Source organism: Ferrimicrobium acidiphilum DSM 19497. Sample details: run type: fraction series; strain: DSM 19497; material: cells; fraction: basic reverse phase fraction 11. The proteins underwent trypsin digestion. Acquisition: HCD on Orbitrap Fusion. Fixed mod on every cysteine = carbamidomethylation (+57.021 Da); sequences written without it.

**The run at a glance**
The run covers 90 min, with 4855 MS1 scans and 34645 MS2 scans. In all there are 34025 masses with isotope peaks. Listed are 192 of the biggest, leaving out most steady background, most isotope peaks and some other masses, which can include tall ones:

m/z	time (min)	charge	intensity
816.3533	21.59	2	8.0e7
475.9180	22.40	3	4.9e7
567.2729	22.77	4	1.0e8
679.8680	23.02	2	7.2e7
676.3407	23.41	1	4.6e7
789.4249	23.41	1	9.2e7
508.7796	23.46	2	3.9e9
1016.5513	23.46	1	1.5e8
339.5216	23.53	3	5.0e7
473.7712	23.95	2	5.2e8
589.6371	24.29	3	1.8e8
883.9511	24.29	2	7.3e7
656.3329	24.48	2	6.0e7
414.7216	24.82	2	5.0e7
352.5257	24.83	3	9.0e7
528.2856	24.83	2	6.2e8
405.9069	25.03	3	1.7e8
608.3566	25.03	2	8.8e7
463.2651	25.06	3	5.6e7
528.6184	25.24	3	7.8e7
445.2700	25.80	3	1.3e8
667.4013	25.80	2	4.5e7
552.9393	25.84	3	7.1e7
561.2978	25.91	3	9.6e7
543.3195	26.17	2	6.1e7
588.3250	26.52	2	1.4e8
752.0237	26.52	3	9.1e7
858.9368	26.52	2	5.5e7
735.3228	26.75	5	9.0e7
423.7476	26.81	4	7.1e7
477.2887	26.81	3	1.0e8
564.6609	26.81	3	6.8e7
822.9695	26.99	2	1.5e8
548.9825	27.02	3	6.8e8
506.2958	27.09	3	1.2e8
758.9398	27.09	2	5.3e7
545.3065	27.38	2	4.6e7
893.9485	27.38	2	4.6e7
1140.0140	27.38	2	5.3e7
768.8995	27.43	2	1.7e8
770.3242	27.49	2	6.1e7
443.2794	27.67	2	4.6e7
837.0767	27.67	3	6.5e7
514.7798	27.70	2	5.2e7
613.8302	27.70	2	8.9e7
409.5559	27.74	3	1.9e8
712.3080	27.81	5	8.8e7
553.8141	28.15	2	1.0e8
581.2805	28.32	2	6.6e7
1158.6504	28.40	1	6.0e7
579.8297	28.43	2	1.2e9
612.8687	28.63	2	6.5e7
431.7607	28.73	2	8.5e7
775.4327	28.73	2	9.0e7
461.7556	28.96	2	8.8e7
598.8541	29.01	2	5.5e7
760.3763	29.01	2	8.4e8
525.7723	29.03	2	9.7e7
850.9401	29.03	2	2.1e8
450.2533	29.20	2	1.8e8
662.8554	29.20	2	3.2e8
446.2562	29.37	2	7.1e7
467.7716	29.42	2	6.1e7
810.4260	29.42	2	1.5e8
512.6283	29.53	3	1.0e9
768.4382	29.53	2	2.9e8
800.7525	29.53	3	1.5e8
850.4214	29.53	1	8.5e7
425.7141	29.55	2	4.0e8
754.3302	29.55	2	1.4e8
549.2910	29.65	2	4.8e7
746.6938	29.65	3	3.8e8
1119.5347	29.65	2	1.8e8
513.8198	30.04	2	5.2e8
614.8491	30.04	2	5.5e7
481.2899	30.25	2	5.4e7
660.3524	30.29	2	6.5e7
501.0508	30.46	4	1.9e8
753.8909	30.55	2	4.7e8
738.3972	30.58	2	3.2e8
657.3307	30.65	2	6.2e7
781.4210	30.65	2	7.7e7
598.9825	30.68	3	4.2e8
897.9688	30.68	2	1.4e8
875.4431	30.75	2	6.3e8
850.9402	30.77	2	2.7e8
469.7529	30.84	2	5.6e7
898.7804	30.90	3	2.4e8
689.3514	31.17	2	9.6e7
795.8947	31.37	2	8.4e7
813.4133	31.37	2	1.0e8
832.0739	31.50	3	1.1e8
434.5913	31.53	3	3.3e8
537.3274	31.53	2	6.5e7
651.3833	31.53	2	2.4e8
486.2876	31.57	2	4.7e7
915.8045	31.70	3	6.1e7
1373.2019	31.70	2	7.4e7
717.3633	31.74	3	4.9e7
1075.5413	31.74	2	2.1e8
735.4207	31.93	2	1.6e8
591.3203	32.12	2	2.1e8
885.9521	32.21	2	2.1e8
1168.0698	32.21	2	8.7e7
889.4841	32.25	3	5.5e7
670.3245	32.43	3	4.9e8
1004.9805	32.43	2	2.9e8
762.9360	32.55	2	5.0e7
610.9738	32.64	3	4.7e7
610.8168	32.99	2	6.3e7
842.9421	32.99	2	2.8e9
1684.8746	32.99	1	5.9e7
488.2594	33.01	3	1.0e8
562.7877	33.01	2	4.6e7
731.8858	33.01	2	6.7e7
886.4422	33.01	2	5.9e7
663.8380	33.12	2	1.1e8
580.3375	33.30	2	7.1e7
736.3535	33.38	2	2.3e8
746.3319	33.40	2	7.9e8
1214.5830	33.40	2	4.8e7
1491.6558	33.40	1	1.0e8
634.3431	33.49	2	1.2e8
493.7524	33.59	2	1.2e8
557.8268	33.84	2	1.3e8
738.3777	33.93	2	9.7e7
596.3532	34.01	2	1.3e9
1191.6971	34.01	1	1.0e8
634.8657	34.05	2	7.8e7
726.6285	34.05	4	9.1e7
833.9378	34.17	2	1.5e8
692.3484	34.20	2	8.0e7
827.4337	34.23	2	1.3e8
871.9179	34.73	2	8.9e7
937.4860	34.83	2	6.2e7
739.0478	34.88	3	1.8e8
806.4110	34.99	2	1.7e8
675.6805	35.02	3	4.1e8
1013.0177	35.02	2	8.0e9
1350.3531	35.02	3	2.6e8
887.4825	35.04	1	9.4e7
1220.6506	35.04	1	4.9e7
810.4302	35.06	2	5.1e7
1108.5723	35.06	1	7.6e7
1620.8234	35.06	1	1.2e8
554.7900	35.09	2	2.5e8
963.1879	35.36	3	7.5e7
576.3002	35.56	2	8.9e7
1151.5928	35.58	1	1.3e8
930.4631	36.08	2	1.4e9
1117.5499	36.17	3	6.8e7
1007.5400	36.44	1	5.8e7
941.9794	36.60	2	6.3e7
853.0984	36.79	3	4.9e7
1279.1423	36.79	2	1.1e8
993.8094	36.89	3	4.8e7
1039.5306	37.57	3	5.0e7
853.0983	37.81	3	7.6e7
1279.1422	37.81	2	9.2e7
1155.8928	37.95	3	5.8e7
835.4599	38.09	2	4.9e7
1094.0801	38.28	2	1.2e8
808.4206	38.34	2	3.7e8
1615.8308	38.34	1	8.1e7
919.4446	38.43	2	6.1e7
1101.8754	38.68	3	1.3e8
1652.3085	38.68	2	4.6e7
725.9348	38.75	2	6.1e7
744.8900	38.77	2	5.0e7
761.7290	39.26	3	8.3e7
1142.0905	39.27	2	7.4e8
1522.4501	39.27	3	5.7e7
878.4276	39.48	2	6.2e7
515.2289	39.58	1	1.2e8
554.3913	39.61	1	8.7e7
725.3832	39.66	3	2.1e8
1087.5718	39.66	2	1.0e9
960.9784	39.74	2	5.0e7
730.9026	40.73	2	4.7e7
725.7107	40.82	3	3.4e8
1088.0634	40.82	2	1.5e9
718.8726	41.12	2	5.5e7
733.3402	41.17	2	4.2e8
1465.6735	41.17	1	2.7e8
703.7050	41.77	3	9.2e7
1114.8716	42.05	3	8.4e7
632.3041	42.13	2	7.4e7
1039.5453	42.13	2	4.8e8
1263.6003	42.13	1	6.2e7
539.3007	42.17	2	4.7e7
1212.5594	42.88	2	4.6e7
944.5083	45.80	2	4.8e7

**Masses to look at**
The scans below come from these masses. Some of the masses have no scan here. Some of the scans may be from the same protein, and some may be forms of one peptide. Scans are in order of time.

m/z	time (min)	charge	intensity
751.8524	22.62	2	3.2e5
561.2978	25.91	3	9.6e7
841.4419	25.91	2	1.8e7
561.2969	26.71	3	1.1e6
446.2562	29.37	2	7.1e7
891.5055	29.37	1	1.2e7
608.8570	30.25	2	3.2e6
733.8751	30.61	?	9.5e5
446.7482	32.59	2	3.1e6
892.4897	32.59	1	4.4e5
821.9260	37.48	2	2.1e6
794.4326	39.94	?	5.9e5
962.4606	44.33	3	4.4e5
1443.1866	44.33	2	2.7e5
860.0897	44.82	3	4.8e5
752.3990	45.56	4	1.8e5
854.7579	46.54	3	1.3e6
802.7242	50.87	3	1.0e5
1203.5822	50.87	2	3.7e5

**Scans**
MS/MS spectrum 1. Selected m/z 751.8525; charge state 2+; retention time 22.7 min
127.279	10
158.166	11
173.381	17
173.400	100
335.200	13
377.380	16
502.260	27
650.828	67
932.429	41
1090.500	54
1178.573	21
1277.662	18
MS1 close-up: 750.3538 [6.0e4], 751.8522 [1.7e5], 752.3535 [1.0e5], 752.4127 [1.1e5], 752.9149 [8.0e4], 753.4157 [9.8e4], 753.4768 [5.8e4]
Annotation: y4 at 502.26, y12^2 at 650.83, y8 at 932.43, y10 at 1090.50
Call: SDPLGTTEAEPETR
Estimated confidence: fairly high, 90%

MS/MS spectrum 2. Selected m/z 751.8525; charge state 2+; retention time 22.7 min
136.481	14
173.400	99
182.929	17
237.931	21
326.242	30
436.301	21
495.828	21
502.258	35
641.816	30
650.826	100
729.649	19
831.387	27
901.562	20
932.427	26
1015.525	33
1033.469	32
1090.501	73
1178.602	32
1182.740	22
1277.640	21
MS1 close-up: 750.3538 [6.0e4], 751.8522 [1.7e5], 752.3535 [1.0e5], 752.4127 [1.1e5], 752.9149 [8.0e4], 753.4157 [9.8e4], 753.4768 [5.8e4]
Same precursor as scan 1 and at about the same time. Recurring here: scan 1's y4, y8, y10 and y12^2.
Annotation: y4 at 502.26, y12-H2O^2 at 641.82, y12^2 at 650.83, y7 at 831.39, y8 at 932.43, y9 at 1033.47, y10 at 1090.50
Call: SDPLGTTEAEPETR
Estimated confidence: fairly high, 90%

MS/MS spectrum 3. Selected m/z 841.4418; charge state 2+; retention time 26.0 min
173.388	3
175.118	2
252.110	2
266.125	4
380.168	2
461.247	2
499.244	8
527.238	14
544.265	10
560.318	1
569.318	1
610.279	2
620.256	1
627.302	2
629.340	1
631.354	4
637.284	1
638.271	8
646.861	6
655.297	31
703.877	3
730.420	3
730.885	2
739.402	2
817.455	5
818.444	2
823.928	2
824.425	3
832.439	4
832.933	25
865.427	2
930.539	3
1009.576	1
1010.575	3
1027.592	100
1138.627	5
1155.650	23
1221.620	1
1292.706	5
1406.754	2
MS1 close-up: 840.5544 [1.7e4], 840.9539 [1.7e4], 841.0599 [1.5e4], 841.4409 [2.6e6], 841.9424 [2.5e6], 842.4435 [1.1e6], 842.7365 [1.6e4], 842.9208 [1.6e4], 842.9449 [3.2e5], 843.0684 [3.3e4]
Annotation: y1 at 175.12, int NH at 252.11, int HQ at 266.13, int NHQ at 380.17, y4 at 461.25, a5 at 499.24, b5 at 527.24, y5 at 560.32, y11-H2O^2 at 569.32, a6 at 627.30, y6 at 631.35, b6-H2O at 637.28, b6-NH3 at 638.27, y12^2 at 646.86, b6 at 655.30, y13^2 at 703.88, y7 at 730.42, y14-NH3^2 at 730.89, y14^2 at 739.40, y8 at 817.46, precursor-H2O^2 at 832.44, precursor-NH3^2 at 832.93, b8 at 865.43, y9 at 930.54, y10-H2O at 1009.58, y10-NH3 at 1010.58, y10 at 1027.59, y11-NH3 at 1138.63, y11 at 1155.65, y12 at 1292.71, y13 at 1406.75
Call: GFANHQPLSVAVNATR
Estimated confidence: high, 99%

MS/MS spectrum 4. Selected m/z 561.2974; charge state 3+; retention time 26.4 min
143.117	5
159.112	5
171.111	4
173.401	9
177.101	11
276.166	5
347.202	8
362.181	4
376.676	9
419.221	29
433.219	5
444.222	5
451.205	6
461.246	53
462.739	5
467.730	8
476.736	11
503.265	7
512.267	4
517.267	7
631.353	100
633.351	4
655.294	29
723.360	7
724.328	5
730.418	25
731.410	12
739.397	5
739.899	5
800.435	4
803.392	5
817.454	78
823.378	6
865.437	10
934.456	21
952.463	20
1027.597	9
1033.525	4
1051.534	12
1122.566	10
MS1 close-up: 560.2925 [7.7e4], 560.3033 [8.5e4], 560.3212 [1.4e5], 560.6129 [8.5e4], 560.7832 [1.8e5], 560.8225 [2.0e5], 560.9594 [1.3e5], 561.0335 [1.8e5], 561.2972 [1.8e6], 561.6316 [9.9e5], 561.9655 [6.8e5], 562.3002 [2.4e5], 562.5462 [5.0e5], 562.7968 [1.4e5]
Same neutral mass as scan 3, at another charge and at about the same time. The peaks in common include scan 3's b6, b8, y4, y6, y7, y8, y10 and y14^2.
Annotation: int VA-CO at 143.12, int VA at 171.11, a2 at 177.10, y2 at 276.17, y3 at 347.20, b7^2 at 376.68, b8^2 at 433.22, y4-NH3 at 444.22, int ANHQ at 451.21, y4 at 461.25, b9-H2O^2 at 467.73, b9^2 at 476.74, b10-H2O^2 at 517.27, y6 at 631.35, b6 at 655.29, y7 at 730.42, y14^2 at 739.40, y14^2 isotope at 739.90, y8-NH3 at 800.44, y8 at 817.45, b8 at 865.44, b9-H2O at 934.46, b9 at 952.46, y10 at 1027.60, b10-H2O at 1033.53, b10 at 1051.53, b11 at 1122.57
Call: GFANHQPLSVAVNATR
Estimated confidence: high, 99%

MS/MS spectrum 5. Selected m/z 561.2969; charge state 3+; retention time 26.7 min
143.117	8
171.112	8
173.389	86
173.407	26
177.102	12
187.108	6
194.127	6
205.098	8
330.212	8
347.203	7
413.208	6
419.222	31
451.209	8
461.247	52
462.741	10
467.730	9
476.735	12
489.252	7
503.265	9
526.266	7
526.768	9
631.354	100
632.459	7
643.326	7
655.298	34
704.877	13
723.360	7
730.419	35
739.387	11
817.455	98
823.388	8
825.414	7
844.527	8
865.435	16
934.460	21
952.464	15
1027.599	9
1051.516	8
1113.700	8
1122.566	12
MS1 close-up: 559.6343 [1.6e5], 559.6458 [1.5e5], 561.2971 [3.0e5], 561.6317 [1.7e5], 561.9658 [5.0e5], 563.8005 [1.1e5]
Same neutral mass as scan 3, in a different charge state. The peaks in common include scan 3's b6, b8, y4, y6, y7, y8, y10 and y14^2.
Annotation: int VA-CO at 143.12, int VA at 171.11, a2 at 177.10, int SV at 187.11, b2 at 205.10, y3 at 347.20, y4 at 461.25, b9-H2O^2 at 467.73, b9^2 at 476.74, b10^2 at 526.27, b10^2 isotope at 526.77, y6 at 631.35, b6 at 655.30, y7 at 730.42, y14^2 at 739.39, y8 at 817.46, b8 at 865.44, b9-H2O at 934.46, b9 at 952.46, y10 at 1027.60, b10 at 1051.52, b11 at 1122.57
Call: GFANHQPLSVAVNATR
Estimated confidence: high, 99%

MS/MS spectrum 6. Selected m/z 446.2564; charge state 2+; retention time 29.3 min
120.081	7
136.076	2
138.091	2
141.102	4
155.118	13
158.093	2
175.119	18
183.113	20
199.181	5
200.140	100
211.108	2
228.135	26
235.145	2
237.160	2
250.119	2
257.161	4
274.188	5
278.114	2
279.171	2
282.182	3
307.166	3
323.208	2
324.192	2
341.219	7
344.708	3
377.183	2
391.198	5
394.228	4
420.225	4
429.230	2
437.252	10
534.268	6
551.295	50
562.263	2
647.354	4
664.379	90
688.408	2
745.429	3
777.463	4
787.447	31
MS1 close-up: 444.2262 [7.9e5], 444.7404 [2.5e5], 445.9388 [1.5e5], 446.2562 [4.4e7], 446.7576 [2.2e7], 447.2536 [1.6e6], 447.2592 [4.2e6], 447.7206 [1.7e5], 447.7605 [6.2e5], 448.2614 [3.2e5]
Annotation: imm. Y at 136.08, y1-NH3 at 158.09, y1 at 175.12, a2 at 200.14, b2-NH3 at 211.11, b2 at 228.14, int NY-CO at 250.12, y2-NH3 at 257.16, y2 at 274.19, int NY at 278.11, b3-H2O at 323.21, b3-NH3 at 324.19, b3 at 341.22, int NYV at 377.18, int LNY at 391.20, y3-NH3 at 420.23, y3 at 437.25, y4-NH3 at 534.27, y4 at 551.30, y5-NH3 at 647.35, y5 at 664.38, y6 at 777.46
Call: NLLNYVR
Estimated confidence: high, 99%

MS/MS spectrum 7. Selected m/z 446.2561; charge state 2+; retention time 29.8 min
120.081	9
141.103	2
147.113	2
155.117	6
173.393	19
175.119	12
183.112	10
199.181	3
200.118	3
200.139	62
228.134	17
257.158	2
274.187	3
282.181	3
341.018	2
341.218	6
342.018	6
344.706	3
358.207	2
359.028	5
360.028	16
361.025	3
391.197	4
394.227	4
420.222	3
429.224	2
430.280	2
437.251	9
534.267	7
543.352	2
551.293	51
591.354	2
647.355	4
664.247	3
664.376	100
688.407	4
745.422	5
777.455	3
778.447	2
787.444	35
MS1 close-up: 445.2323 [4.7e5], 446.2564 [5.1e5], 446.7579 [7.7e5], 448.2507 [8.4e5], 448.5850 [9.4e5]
Same precursor as scan 6 and at about the same time. The peaks in common include scan 6's b2, b3, y1, y2, y3, y4, y5 and y6.
Annotation: y1 at 175.12, a2 at 200.14, b2 at 228.13, y2-NH3 at 257.16, y2 at 274.19, b3 at 341.22, int LNY at 391.20, y3-NH3 at 420.22, y3 at 437.25, y4-NH3 at 534.27, y4 at 551.29, y5-NH3 at 647.36, y5 at 664.38, y6 at 777.46
Call: NLLNYVR
Estimated confidence: high, 99%

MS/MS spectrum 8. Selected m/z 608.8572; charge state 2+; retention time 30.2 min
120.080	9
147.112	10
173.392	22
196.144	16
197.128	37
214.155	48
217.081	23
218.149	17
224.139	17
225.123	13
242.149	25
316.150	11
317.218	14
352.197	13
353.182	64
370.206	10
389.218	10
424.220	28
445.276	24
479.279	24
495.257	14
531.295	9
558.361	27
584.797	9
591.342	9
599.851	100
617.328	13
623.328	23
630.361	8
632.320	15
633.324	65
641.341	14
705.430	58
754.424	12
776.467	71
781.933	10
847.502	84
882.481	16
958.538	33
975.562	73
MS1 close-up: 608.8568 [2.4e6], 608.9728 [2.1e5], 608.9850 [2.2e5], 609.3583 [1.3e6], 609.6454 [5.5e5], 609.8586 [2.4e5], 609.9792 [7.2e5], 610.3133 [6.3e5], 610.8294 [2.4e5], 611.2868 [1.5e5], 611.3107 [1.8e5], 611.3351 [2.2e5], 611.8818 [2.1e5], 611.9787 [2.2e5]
Annotation: imm. F at 120.08, y1 at 147.11, a2 at 214.16, y2 at 218.15, b2-H2O at 224.14, b2-NH3 at 225.12, b2 at 242.15, y3 at 317.22, b3-H2O at 352.20, b3-NH3 at 353.18, b3 at 370.21, int FIQ at 389.22, b4-NH3 at 424.22, y4 at 445.28, b5-NH3 at 495.26, y5 at 558.36, precursor-H2O^2 at 599.85, b6-H2O at 641.34, y6 at 705.43, b7-H2O at 754.42, y7 at 776.47, y8 at 847.50, b8-H2O at 882.48, y9-NH3 at 958.54, y9 at 975.56
Call: QLQAAFIQVAK
Estimated confidence: high, 99%

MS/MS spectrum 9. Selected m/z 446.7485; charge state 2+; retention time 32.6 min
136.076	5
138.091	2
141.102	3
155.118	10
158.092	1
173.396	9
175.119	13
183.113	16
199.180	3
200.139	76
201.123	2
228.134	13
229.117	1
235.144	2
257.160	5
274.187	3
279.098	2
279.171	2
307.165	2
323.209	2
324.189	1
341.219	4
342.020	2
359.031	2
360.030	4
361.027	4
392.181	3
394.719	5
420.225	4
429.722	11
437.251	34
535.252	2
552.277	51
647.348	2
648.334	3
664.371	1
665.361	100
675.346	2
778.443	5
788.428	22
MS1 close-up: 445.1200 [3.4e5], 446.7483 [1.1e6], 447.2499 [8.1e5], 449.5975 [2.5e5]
Compared with scan 6, the neutral mass is about 0.98 Da heavier. Recurring here: that scan's b2, b3, y1, y2 and y3. Shifted by that mass: scan 6's y4 to 552.28, y5 to 665.36, y6 to 778.44.
Annotation: imm. Y at 136.08, y1-NH3 at 158.09, y1 at 175.12, a2 at 200.14, int LN(deam)-CO at 201.12, b2 at 228.13, int LN(deam) at 229.12, y2-NH3 at 257.16, y2 at 274.19, int N(deam)Y at 279.10, b3-H2O at 323.21, b3-NH3 at 324.19, b3 at 341.22, int LN(deam)Y at 392.18, y3-NH3 at 420.23, y3 at 437.25, y4-NH3 at 535.25, y4 at 552.28, y5-NH3 at 648.33, y5 at 665.36, y6 at 778.44
Call: NLLN(deam)YVR
Estimated confidence: high, 99%

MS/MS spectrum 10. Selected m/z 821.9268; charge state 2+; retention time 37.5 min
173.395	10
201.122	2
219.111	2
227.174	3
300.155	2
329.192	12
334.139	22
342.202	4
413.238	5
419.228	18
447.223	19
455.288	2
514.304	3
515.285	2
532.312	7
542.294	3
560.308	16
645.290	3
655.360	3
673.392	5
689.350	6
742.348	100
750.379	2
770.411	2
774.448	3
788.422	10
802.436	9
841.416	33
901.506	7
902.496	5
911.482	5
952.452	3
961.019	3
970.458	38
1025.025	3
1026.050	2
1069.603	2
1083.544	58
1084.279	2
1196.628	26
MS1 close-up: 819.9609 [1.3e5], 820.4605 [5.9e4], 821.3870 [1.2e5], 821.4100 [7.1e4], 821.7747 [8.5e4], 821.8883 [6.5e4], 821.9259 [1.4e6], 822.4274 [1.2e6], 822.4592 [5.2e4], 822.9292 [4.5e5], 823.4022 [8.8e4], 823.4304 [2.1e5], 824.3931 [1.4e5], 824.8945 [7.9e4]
Annotation: b2 at 219.11, int II at 227.17, int ADI at 300.16, y3 at 329.19, b3 at 334.14, int DII at 342.20, int ADII at 413.24, a4 at 419.23, b4 at 447.22, int DIIL at 455.29, a5 at 532.31, b5-H2O at 542.29, b5 at 560.31, y7 at 645.29, y13^2 at 655.36, b6 at 673.39, y8 at 742.35, b7 at 802.44, y9 at 841.42, b8 at 901.51, y10-H2O at 952.45, y10 at 970.46, y11 at 1083.54, y12 at 1196.63
Call: FADIILEVPGSGDGPR
Estimated confidence: high, 99%

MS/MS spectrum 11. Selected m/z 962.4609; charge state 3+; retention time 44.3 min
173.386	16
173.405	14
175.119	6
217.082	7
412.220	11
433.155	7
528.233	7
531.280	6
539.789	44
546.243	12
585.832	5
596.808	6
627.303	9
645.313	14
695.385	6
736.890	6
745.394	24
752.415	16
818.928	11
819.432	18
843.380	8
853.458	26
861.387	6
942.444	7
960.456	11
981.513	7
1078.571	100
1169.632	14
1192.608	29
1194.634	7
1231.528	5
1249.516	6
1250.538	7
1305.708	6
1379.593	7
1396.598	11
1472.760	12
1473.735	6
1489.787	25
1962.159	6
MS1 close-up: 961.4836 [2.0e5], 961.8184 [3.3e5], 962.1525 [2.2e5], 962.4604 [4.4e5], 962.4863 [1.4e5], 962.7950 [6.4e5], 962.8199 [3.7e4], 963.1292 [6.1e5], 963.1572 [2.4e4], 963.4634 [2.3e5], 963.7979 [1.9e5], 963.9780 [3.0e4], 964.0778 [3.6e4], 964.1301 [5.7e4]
Annotation: y1 at 175.12, b2 at 217.08, int PSLN at 412.22, b4 at 433.16, b5-H2O at 528.23, y9-NH3^2 at 531.28, y9^2 at 539.79, b5 at 546.24, y10^2 at 596.81, b6-H2O at 627.30, b6 at 645.31, y5 at 695.39, y13-NH3^2 at 736.89, y13^2 at 745.39, y6 at 752.42, y14^2 at 818.93, y14^2 isotope at 819.43, b8-H2O at 843.38, y7 at 853.46, b8 at 861.39, b9-H2O at 942.44, b9 at 960.46, y8 at 981.51, y9 at 1078.57, y10 at 1192.61, b11-H2O at 1231.53, b11 at 1249.52, y11 at 1305.71, b12 at 1396.60, y13-NH3 at 1472.76, y13 at 1489.79
Call: SETDLVSEVCEFPSLNPQTGPFYIR
Estimated confidence: high, 99%

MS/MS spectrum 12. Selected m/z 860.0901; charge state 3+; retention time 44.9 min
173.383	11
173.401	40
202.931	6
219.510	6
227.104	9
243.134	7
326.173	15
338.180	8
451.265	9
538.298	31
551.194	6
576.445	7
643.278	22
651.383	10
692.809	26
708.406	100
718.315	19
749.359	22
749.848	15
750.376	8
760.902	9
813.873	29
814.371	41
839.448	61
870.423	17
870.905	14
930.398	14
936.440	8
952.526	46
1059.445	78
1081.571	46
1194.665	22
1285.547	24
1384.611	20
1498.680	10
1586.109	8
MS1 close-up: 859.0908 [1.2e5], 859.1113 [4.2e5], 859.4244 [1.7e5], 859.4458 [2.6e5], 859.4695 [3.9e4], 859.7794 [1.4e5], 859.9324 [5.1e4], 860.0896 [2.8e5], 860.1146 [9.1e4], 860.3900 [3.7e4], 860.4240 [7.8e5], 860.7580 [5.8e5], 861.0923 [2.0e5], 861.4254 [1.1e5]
Annotation: int EP at 227.10, int LE at 243.13, int PEV at 326.17, y2 at 338.18, y3 at 451.27, y4 at 538.30, b11^2 at 643.28, y5 at 651.38, b12^2 at 692.81, y6 at 708.41, b6 at 718.32, b13^2 at 749.36, b14^2 at 813.87, b14^2 isotope at 814.37, y7 at 839.45, b15^2 at 870.42, b8 at 930.40, y8 at 952.53, b9 at 1059.45, y9 at 1081.57, y10 at 1194.67, b11 at 1285.55, b12 at 1384.61
Call: RIDAM(ox)DPDEPEVLELMGLSLYR
Estimated confidence: high, 99%

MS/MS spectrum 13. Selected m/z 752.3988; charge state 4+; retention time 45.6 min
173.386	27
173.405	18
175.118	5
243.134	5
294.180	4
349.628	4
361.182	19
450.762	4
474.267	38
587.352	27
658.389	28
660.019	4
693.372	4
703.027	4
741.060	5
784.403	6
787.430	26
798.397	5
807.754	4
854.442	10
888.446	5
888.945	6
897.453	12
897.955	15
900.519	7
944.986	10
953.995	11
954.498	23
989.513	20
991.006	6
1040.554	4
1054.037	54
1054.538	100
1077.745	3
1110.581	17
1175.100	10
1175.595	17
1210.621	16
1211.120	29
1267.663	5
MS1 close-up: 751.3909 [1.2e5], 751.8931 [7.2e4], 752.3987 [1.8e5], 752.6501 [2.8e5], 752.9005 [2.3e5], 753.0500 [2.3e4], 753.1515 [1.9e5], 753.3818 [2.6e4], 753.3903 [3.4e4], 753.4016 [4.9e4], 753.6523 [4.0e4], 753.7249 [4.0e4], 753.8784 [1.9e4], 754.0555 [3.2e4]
Annotation: y1 at 175.12, int EL at 243.13, y5^2 at 294.18, y3 at 361.18, y8^2 at 450.76, y4 at 474.27, y5 at 587.35, y6 at 658.39, b18^3 at 660.02, b19^3 at 703.03, y7 at 787.43, b16-H2O^2 at 888.45, b16-NH3^2 at 888.95, b16^2 at 897.45, b16^2 isotope at 897.96, y8 at 900.52, b17-H2O^2 at 944.99, b17^2 at 954.00, b17^2 isotope at 954.50, b18^2 at 989.51, b19^2 at 1054.04, b19^2 isotope at 1054.54, b20^2 at 1110.58, b21^2 at 1175.10, b21^2 isotope at 1175.60, b22^2 at 1210.62, b22^2 isotope at 1211.12
Call: LGRTELEEESAQLHLSIAELEAILADR
Estimated confidence: fairly high, 90%

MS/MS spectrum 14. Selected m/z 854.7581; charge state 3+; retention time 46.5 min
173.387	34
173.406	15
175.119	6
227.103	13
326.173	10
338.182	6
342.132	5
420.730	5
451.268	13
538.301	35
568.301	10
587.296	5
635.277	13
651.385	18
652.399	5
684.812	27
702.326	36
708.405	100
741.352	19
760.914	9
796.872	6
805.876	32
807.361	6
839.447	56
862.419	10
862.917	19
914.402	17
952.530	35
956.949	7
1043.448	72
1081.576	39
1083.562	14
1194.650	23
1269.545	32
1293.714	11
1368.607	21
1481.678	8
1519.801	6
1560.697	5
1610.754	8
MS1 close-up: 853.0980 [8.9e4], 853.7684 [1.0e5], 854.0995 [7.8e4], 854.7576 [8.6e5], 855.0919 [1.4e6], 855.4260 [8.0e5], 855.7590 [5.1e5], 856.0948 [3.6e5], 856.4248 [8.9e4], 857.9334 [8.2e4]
Against scan 12, this peptide measures about 16.00 Da lighter. The peaks in common include scan 12's y3, y4, y5, y6, y7, y8, y9 and y10. Moved by the same mass, divided by the ion's charge: scan 12's b6 to 702.33, b8 to 914.40, b9 to 1043.45, b11 to 1269.55, b11^2 to 635.28.
Annotation: y1 at 175.12, int EP at 227.10, int PEV at 326.17, y2 at 338.18, int PDE at 342.13, y3 at 451.27, y4 at 538.30, int PEVLE at 568.30, b5 at 587.30, b11^2 at 635.28, y5 at 651.39, b12^2 at 684.81, b6 at 702.33, y6 at 708.41, b13^2 at 741.35, b14-H2O^2 at 796.87, b14^2 at 805.88, y7 at 839.45, b15^2 at 862.42, b15^2 isotope at 862.92, b8 at 914.40, y8 at 952.53, b9 at 1043.45, y9 at 1081.58, y10 at 1194.65, b11 at 1269.55, y11 at 1293.71, b12 at 1368.61, b13 at 1481.68, y13 at 1519.80, b14 at 1610.75
Call: RIDAMDPDEPEVLELMGLSLYR
Estimated confidence: high, 99%

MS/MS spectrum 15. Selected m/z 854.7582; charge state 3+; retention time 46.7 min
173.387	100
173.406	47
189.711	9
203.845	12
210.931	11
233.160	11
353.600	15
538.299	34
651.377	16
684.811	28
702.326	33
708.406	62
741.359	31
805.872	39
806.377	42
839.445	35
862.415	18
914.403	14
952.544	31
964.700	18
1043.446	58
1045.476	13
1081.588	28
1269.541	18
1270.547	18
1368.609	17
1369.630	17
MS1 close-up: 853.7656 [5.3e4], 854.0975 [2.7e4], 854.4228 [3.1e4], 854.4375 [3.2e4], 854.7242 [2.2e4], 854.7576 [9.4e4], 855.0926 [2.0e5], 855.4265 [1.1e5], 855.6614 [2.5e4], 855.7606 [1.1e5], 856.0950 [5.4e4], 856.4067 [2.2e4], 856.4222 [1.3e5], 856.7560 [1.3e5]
Same precursor as scan 14 and at about the same time. Recurring here: scan 14's b12^2, b13^2, b14^2, b15^2, y4, y5, y6 and y7.
Annotation: y4 at 538.30, y5 at 651.38, b12^2 at 684.81, b6 at 702.33, y6 at 708.41, b13^2 at 741.36, b14^2 at 805.87, b14^2 isotope at 806.38, y7 at 839.45, b15^2 at 862.42, b8 at 914.40, b9 at 1043.45, b11 at 1269.54, b11 isotope at 1270.55, b12 at 1368.61
Call: RIDAMDPDEPEVLELMGLSLYR
Estimated confidence: high, 99%

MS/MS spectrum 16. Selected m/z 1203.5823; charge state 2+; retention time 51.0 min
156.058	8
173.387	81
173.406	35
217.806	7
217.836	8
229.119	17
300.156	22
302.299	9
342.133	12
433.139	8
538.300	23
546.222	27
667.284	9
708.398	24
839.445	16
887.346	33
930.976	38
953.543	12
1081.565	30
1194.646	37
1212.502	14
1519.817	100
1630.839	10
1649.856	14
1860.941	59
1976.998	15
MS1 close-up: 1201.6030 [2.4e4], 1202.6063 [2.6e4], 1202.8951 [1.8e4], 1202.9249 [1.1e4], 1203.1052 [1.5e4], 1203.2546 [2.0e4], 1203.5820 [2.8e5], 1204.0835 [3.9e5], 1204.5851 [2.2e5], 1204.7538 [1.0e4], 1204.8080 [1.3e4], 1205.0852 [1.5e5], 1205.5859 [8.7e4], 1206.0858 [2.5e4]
Relative to scan 14, the neutral mass is about 156.10 Da lighter. Recurring here: that scan's y4, y6, y7, y9, y10 and y13. Shifted by that mass: that scan's b6 to 546.22 (b5 here), b9 to 887.35 (b8 here), b12 to 1212.50 (b11 here).
Annotation: b2 at 229.12, b3 at 300.16, int DAMD at 433.14, y4 at 538.30, b5 at 546.22, y6 at 708.40, y7 at 839.45, b8 at 887.35, y16^2 at 930.98, y9 at 1081.57, y10 at 1194.65, b11 at 1212.50, y13 at 1519.82, y14-H2O at 1630.84, y16 at 1860.94
Call: IDAMDPDEPEVLELMGLSLYR
Estimated confidence: fairly high, 90%

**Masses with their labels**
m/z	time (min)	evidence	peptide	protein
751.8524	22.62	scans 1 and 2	SDPLGTTEAEPETR	Uncharacterized protein (A0A0D8FY12)
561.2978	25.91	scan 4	GFANHQPLSVAVNATR	drrB
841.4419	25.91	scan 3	GFANHQPLSVAVNATR	drrB
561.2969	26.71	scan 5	GFANHQPLSVAVNATR	drrB
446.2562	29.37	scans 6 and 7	NLLNYVR	drrB
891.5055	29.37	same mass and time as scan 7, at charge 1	NLLNYVR	drrB
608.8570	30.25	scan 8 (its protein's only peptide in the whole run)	QLQAAFIQVAK	DUF1844 domain-containing protein (A0A0D8FTR5) (rests on one peptide)
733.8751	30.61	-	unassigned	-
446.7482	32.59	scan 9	NLLN(deam)YVR	drrB
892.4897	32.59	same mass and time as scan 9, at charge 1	NLLN(deam)YVR	drrB
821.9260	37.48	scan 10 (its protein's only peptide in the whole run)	FADIILEVPGSGDGPR	nfo (rests on one peptide)
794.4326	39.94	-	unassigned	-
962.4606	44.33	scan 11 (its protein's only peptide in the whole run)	SETDLVSEVCEFPSLNPQTGPFYIR	Acetamidase/formamidase family protein (A0A0D8FTY4) (rests on one peptide)
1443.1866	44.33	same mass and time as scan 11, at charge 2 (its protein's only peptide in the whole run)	SETDLVSEVCEFPSLNPQTGPFYIR	Acetamidase/formamidase family protein (A0A0D8FTY4) (rests on one peptide)
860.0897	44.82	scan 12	RIDAM(ox)DPDEPEVLELMGLSLYR	Uncharacterized protein (A0A0D8FY12)
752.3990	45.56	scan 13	LGRTELEEESAQLHLSIAELEAILADR	gyrA
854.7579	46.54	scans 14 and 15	RIDAMDPDEPEVLELMGLSLYR	Uncharacterized protein (A0A0D8FY12)
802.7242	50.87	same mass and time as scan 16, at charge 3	IDAMDPDEPEVLELMGLSLYR	Uncharacterized protein (A0A0D8FY12)
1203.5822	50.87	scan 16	IDAMDPDEPEVLELMGLSLYR	Uncharacterized protein (A0A0D8FY12)

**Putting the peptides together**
- Scans 1, 2, 12, 14, 15 and 16: 3 peptides of Uncharacterized protein (FEAC_02160, A0A0D8FY12). These scans cover residues 89-102 and 178-199 of its 340 residues.
- Scans 3, 4, 5, 6, 7 and 9: 2 peptides of Transport permease protein (drrB, A0A0D8FX84). These scans cover residues 29-35 and 217-232 of its 278 residues.